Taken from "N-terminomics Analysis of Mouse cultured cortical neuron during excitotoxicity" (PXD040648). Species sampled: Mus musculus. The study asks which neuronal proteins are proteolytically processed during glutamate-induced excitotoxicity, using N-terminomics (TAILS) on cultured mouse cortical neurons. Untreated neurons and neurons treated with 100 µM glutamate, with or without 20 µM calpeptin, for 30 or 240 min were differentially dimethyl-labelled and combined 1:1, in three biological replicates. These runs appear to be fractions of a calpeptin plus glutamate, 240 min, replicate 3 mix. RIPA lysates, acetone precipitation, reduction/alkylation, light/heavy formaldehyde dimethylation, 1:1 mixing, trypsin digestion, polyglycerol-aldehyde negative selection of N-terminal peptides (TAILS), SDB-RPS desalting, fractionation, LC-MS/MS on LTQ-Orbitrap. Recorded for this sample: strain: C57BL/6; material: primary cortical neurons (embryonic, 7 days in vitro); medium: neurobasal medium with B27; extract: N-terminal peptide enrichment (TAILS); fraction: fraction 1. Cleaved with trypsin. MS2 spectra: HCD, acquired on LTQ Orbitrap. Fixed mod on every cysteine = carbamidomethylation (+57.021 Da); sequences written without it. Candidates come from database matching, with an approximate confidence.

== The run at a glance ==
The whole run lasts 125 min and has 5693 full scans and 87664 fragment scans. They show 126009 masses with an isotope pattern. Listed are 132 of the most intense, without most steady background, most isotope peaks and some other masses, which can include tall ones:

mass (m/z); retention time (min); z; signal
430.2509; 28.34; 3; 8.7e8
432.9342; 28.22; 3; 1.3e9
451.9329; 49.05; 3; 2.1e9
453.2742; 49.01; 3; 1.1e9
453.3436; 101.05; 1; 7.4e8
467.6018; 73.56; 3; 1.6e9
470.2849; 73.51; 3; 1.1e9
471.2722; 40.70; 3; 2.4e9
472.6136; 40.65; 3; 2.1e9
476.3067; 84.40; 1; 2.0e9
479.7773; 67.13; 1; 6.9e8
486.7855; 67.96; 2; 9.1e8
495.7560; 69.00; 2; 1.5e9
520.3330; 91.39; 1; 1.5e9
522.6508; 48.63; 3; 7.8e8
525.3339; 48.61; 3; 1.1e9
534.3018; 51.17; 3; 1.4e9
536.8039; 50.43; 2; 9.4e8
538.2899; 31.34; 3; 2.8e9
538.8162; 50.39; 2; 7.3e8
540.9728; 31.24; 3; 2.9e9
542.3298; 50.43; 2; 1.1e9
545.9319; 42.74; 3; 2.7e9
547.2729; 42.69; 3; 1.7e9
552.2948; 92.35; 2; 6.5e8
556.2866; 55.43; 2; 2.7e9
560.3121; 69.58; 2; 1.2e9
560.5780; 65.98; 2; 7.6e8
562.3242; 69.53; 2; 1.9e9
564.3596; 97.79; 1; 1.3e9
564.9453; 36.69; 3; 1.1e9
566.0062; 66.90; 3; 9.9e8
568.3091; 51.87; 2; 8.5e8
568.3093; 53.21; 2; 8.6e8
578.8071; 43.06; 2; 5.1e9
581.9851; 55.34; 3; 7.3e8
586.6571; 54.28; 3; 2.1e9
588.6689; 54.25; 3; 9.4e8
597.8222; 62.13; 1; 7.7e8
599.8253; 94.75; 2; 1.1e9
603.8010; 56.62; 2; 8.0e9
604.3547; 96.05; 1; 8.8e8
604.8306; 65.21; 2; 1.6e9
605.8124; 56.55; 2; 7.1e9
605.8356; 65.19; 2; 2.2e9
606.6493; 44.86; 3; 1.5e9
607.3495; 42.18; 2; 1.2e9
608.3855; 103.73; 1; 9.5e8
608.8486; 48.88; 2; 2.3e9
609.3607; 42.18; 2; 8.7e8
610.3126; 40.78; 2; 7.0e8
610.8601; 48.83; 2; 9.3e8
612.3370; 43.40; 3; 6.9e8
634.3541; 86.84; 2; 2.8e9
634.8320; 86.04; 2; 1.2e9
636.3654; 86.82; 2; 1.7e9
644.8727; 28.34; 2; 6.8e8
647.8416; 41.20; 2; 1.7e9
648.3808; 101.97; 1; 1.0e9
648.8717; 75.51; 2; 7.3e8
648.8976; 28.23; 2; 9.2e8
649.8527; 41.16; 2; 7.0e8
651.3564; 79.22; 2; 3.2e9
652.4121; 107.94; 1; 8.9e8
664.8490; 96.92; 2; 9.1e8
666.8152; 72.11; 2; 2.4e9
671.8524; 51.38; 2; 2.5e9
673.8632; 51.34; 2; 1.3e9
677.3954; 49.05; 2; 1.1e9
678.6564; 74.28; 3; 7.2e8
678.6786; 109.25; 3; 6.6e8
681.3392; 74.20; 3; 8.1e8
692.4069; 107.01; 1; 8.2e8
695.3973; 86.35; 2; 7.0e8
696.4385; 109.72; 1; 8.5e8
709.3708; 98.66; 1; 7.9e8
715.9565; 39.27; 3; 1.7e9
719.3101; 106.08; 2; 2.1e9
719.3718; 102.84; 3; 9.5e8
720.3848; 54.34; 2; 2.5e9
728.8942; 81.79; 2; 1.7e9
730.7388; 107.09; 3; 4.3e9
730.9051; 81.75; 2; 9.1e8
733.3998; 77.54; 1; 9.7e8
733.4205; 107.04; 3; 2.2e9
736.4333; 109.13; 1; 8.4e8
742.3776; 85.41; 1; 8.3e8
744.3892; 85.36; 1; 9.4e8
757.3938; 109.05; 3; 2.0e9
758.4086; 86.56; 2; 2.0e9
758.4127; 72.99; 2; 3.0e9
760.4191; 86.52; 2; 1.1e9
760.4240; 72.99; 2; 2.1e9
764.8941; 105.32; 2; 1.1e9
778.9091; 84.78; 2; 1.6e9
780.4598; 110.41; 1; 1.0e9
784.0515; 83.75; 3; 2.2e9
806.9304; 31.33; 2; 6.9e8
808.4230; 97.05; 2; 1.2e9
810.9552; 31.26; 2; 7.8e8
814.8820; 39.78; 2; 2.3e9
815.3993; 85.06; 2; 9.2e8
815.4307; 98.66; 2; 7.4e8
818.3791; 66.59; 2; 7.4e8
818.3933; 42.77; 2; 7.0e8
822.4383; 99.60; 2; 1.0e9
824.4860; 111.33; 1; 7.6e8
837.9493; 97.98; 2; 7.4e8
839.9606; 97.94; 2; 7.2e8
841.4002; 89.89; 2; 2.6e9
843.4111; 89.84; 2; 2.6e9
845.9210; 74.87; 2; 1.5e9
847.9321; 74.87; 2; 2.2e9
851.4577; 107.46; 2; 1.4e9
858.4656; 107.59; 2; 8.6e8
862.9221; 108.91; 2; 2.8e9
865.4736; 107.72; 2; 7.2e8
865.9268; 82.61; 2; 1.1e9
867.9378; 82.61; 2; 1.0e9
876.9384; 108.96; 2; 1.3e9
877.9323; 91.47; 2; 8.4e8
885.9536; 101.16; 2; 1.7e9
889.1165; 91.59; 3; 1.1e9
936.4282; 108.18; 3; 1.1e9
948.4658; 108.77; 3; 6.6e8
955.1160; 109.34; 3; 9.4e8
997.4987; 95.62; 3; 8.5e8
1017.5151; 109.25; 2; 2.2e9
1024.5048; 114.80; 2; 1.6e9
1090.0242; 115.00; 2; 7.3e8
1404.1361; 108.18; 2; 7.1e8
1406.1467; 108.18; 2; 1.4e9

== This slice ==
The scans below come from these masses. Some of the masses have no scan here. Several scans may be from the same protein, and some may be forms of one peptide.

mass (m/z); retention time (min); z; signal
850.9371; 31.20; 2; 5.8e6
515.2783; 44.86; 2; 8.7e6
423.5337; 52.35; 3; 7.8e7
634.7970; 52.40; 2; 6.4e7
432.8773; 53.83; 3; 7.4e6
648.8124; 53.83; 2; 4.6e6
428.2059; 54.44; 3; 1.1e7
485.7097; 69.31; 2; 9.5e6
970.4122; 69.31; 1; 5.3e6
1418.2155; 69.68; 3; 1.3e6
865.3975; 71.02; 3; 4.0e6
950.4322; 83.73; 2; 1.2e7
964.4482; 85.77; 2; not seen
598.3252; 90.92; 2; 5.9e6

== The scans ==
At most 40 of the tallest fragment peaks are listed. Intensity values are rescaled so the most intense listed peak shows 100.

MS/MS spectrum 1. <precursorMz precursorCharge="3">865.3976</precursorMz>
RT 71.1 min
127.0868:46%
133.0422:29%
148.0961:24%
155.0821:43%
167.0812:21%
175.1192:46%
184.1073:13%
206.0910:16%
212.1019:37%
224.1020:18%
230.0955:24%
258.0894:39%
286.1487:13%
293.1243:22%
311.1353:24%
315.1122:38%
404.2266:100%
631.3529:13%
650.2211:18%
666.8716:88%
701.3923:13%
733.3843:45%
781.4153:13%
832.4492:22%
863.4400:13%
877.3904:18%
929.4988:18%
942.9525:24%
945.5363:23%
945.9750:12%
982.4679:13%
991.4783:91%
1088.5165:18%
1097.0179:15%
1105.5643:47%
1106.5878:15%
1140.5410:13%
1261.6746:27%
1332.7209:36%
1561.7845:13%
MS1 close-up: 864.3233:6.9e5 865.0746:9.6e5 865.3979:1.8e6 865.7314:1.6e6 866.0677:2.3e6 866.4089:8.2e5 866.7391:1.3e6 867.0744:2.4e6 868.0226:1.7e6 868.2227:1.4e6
Fragment annotation: 127.0868 (a2); 133.0422 (immonium C(cam)); 155.0821 (b2); 175.1192 (y1); 184.1073 (internal-PN-CO); 212.1019 (internal-PN); 230.0955 (internal-PC-CO); 258.0894 (internal-PC); 286.1487 (y2-NH3); 315.1122 (b3); 404.2266 (y3); 631.3529 (y10++); 650.2211 (internal-PCYND); 666.8716 (y11++); 733.3843 (y6); 781.4153 (y13++); 832.4492 (y7); 942.9525 (y15++); 945.5363 (y8); 982.4679 (y16-H2O++); 991.4783 (y16++); 1088.5165 (y18-NH3++); 1097.0179 (y18++); 1105.5643 (y9); 1140.5410 (y19++); 1261.6746 (y10); 1332.7209 (y11); 1561.7845 (y13)
ID: GPCSPNPCYNDAK[+28.0313]CLVTLDTQR [90%]
Protein: Lactadherin (Mfge8, P21956)

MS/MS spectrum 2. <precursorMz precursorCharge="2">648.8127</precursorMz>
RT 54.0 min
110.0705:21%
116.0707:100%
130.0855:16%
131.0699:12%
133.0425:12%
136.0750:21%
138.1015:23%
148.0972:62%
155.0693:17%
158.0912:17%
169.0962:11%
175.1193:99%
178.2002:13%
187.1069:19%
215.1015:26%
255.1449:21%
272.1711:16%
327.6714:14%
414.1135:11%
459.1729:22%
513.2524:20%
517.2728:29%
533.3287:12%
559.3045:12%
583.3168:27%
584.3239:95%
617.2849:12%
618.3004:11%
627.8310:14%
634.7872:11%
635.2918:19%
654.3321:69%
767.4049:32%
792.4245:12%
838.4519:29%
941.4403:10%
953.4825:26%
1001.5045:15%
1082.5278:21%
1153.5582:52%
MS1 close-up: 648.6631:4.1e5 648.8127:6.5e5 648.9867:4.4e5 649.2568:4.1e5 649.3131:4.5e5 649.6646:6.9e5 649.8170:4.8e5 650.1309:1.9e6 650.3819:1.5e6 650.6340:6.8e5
Fragment annotation: 110.0705 (immonium H); 116.0707 (a1); 158.0912 (y1-NH3); 175.1193 (y1); 187.1069 (a2); 215.1015 (b2); 327.6714 (y5++); 459.1729 (b4); 517.2728 (y4); 654.3321 (y5); 838.4519 (y7); 953.4825 (y8); 1082.5278 (y9); 1153.5582 (y10)
ID: [+28.0313]-DAEDALHNLDR [90%]
Protein: Serine/arginine-rich splicing factor 10 (Srsf10, Q9R0U0)

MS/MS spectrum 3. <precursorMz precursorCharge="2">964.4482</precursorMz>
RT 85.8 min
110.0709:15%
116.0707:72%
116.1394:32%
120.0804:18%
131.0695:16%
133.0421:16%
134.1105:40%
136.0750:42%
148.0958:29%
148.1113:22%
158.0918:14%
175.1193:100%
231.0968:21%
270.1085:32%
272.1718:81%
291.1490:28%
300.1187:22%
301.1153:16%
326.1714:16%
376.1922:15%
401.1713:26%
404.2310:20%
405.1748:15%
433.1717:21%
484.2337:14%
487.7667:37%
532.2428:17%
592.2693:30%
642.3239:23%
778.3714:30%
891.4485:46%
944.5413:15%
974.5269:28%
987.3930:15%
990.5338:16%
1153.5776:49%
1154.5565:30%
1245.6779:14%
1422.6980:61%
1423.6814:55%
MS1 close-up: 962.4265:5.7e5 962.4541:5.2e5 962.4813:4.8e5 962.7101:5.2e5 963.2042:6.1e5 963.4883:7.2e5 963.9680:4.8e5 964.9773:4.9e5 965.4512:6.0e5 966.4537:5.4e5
Fragment annotation: 116.0707 (a1); 136.0750 (immonium Y); 158.0918 (y1-NH3); 175.1193 (y1); 231.0968 (b2); 270.1085 (internal-PGD); 300.1187 (b3-H2O); 376.1922 (y3); 401.1713 (b4-H2O); 433.1717 (internal-PGDY); 532.2428 (internal-PGDYV); 592.2693 (y5); 778.3714 (y7); 891.4485 (y8); 990.5338 (y9); 1153.5776 (y10); 1422.6980 (y13); 1423.6814 (b14)
ID: [+28.0313]-DSSTSPGDYVLSVSENSR [90%]
Protein: Adapter molecule crk (Crk, Q64010)

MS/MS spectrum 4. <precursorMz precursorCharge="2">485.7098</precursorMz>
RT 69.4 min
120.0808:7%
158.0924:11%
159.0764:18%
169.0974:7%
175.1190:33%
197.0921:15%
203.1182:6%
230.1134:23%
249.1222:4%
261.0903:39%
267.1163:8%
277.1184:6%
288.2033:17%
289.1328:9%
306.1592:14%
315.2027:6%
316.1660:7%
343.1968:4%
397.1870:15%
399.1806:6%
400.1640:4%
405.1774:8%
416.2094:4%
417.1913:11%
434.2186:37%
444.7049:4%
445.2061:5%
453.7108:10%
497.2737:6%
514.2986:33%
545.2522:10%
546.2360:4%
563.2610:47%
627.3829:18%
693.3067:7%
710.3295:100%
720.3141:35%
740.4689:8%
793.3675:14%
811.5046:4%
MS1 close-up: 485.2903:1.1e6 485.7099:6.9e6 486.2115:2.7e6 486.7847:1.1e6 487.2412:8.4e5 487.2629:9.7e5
Fragment annotation: 120.0808 (immonium F); 158.0924 (y1-NH3); 175.1190 (y1); 197.0921 (b2-CH4SO); 249.1222 (internal-FE-CO); 261.0903 (b2); 277.1184 (internal-FE); 289.1328 (y2-NH3); 306.1592 (y2); 405.1774 (internal-FEQ); 416.2094 (y3-H2O); 417.1913 (y3-NH3); 434.2186 (y3); 453.7108 (prec-CH4SO++); 545.2522 (y4-H2O); 546.2360 (y4-NH3); 563.2610 (y4); 693.3067 (y5-NH3); 710.3295 (y5); 793.3675 (y6-CH4SO)
ID: [+42.0106]-AM[+15.9949]FEQMR [99%]
Protein: Eukaryotic translation initiation factor 3 subunit K (Eif3k, Q9DBZ5)

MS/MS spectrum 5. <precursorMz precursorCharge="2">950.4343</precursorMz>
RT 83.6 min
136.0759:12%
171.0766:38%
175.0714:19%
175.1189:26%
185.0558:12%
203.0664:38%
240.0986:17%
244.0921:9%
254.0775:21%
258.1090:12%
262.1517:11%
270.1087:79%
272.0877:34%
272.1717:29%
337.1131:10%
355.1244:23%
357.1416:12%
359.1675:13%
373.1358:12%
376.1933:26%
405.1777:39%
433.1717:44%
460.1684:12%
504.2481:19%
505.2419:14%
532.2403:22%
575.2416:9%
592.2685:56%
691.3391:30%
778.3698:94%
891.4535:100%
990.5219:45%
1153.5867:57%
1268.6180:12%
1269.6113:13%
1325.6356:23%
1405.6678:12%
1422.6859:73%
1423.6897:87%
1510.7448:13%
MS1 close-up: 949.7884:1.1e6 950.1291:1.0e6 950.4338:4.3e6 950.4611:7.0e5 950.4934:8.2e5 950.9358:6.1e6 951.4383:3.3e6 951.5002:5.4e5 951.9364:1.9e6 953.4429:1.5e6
Relative to scan 3, this peptide measures about 28.03 Da lighter. Recurring here: scan 3's y1, y3, y5, y7, y8, y9, y10 and y13. Moved by the same mass: scan 3's b2 to 203.0664.
Fragment annotation: 136.0759 (immonium Y); 175.0714 (a2); 175.1189 (y1); 185.0558 (b2-H2O); 203.0664 (b2); 244.0921 (internal-EN); 262.1517 (y2); 270.1087 (internal-PGD); 272.0877 (b3-H2O); 357.1416 (internal-SPGD); 359.1675 (y3-NH3); 373.1358 (b4-H2O); 376.1933 (y3); 433.1717 (internal-PGDY); 460.1684 (b5-H2O); 505.2419 (y4); 532.2403 (internal-PGDYV); 592.2685 (y5); 691.3391 (y6); 778.3698 (y7); 891.4535 (y8); 990.5219 (y9); 1153.5867 (y10); 1268.6180 (y11); 1269.6113 (y11 13C); 1325.6356 (y12); 1405.6678 (y13-NH3); 1422.6859 (y13); 1423.6897 (y13 13C)
ID: DSSTSPGDYVLSVSENSR [99%]
Protein: Adapter molecule crk (Crk, Q64010)

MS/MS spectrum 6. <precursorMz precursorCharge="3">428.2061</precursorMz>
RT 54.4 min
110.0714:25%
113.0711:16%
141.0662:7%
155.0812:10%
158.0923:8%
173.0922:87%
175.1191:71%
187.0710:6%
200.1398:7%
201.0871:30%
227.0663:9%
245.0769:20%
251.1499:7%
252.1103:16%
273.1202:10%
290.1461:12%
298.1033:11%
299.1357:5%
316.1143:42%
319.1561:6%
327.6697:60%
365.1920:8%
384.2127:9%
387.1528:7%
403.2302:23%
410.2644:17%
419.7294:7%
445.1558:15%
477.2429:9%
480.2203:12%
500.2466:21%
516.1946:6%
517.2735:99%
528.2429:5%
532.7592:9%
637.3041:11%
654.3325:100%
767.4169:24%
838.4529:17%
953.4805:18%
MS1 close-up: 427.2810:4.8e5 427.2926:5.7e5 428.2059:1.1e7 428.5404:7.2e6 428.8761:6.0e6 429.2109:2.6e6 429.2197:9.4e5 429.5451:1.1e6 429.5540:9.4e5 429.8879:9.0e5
Fragment annotation: none
ID: no confident match

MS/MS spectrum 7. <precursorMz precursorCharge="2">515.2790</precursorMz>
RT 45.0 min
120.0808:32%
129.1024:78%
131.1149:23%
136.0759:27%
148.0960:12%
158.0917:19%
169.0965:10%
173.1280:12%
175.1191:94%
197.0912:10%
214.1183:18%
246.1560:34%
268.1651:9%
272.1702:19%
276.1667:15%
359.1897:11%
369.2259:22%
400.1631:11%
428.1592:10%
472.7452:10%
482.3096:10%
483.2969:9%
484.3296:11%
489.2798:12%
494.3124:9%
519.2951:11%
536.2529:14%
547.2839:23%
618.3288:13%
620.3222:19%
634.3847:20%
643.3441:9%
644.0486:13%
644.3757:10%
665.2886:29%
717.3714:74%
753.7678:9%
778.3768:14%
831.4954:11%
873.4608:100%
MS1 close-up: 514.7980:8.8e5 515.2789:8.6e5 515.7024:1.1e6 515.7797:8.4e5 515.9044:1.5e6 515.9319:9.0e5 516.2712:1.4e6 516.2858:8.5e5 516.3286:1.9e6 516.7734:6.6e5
Fragment annotation: 129.1024 (a1); 158.0917 (y1-NH3); 175.1191 (y1); 197.0912 (b2-NH3); 214.1183 (b2); 359.1897 (y6++); 489.2798 (y4); 620.3222 (y5); 717.3714 (y6); 873.4608 (y8)
ID: [+28.0313]-QGVPMNSLR [90%]
Protein: Small ubiquitin-related modifier 1 (Sumo1, P63166)

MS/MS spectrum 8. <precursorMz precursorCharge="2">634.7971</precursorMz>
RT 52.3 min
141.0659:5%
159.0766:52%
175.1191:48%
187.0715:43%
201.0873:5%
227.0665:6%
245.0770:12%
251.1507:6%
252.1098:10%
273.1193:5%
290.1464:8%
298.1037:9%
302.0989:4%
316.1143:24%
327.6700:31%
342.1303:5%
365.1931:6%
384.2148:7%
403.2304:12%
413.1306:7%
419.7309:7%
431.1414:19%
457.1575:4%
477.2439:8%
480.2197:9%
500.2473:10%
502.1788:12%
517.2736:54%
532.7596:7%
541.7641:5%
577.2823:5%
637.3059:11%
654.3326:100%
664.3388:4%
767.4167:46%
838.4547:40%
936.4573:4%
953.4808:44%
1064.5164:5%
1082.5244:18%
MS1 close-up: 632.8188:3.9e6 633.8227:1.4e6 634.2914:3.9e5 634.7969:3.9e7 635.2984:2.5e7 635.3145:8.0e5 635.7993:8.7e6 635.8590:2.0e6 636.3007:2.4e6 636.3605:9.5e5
Relative to scan 2, this peptide measures about 28.03 Da lighter. Recurring here: that scan's y1, y4, y5, y5++, y7, y8 and y9. Shifted by that mass: scan 2's b2 to 187.0715, b4 to 431.1414.
Fragment annotation: 159.0766 (a2); 175.1191 (y1); 187.0715 (b2); 201.0873 (internal-AE); 227.0665 (internal-ED-H2O); 245.0770 (internal-ED); 251.1507 (internal-LH); 252.1098 (internal-HN); 273.1193 (y2-NH3); 290.1464 (y2); 298.1037 (b3-H2O); 316.1143 (b3); 327.6700 (y5++); 365.1931 (internal-LHN); 384.2148 (y6++); 403.2304 (y3); 413.1306 (b4-H2O); 419.7309 (y7++); 431.1414 (b4); 477.2439 (y8++); 480.2197 (internal-HNLD); 500.2473 (y4-NH3); 502.1788 (b5); 517.2736 (y4); 532.7596 (y9-H2O++); 541.7641 (y9++); 577.2823 (y10++); 637.3059 (y5-NH3); 654.3326 (y5); 767.4167 (y6); 838.4547 (y7); 936.4573 (y8-NH3); 953.4808 (y8); 1064.5164 (y9-H2O); 1082.5244 (y9)
ID: DAEDALHNLDR [99%]
Protein: Serine/arginine-rich splicing factor 10 (Srsf10, Q9R0U0)

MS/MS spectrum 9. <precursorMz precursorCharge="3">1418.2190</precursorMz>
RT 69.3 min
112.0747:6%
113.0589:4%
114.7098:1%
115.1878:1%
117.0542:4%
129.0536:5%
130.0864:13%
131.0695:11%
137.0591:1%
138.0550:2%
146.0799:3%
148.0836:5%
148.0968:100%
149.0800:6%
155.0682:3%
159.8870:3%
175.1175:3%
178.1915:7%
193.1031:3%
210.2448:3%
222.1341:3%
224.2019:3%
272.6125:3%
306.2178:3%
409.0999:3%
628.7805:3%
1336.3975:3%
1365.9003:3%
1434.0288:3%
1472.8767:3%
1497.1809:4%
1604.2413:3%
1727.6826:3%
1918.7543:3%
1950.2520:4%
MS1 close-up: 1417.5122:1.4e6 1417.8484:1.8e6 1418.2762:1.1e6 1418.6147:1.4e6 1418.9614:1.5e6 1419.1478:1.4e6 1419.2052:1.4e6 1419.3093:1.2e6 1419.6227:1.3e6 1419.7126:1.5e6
Fragment annotation: none
ID: none found

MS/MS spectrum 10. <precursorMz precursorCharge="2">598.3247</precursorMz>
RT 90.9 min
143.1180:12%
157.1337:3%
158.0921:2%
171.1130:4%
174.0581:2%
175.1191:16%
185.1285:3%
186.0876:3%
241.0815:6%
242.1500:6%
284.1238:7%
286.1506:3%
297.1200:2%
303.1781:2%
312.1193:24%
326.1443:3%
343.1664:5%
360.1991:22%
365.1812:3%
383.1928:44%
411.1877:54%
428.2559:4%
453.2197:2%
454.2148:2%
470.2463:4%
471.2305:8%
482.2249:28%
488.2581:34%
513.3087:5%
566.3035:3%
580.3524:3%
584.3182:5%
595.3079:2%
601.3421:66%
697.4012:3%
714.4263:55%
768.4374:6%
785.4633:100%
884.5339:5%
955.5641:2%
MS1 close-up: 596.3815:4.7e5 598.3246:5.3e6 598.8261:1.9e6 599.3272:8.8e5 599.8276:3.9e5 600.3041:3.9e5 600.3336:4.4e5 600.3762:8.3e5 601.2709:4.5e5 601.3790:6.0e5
Fragment annotation: 143.1180 (internal-AV-CO); 157.1337 (internal-AL-CO); 158.0921 (y1-NH3); 171.1130 (internal-AV); 175.1191 (y1); 185.1285 (internal-AL); 186.0876 (internal-QG); 241.0815 (b2); 242.1500 (internal-LQ); 284.1238 (a3); 286.1506 (y2-NH3); 303.1781 (y2); 312.1193 (b3); 360.1991 (y3); 383.1928 (a4); 411.1877 (b4); 470.2463 (y4-H2O); 471.2305 (y4-NH3); 482.2249 (b5); 488.2581 (y4); 584.3182 (y5-NH3); 595.3079 (b6); 601.3421 (y5); 697.4012 (y6-NH3); 714.4263 (y6); 768.4374 (y7-NH3); 785.4633 (y7); 884.5339 (y8); 955.5641 (y9)
ID: [-17.0265]-QEAVALLQGQR [99%]
Protein: Adapter molecule crk (Crk, Q64010)

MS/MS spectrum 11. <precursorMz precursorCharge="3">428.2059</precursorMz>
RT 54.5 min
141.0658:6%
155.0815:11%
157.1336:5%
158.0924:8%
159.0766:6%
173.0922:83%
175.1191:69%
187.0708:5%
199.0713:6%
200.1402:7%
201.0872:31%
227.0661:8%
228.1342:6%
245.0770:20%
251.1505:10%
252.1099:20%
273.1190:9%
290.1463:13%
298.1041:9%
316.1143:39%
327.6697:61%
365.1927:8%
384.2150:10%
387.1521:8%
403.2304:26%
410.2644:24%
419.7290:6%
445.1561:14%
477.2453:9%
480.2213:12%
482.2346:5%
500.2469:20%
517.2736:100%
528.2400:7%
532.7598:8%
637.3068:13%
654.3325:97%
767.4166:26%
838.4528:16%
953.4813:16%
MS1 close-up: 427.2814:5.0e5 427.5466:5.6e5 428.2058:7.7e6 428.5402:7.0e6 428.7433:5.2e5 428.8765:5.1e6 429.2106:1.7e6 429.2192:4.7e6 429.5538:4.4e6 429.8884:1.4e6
Fragment annotation: none
ID: not identified

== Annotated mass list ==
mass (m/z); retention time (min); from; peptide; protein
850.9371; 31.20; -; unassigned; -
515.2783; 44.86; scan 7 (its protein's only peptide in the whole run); [+28.0313]-QGVPMNSLR; Sumo1 (rests on one peptide)
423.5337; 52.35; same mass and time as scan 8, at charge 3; DAEDALHNLDR; Srsf10
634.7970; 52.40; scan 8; DAEDALHNLDR; Srsf10
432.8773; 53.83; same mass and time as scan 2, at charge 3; [+28.0313]-DAEDALHNLDR; Srsf10
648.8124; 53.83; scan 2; [+28.0313]-DAEDALHNLDR; Srsf10
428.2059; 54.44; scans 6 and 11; unassigned; -
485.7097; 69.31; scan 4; [+42.0106]-AM[+15.9949]FEQMR; Eif3k
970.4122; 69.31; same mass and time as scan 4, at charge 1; [+42.0106]-AM[+15.9949]FEQMR; Eif3k
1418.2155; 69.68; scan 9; unassigned; -
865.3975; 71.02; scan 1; GPCSPNPCYNDAK[+28.0313]CLVTLDTQR; Mfge8
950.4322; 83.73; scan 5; DSSTSPGDYVLSVSENSR; Crk
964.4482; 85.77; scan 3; [+28.0313]-DSSTSPGDYVLSVSENSR; Crk
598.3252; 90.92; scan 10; [-17.0265]-QEAVALLQGQR; Crk

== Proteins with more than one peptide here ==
- Scans 3, 5 and 10: 2 peptides of Adapter molecule crk (Crk, Q64010). These scans cover residues 21-31 and 39-56 of its 304 residues.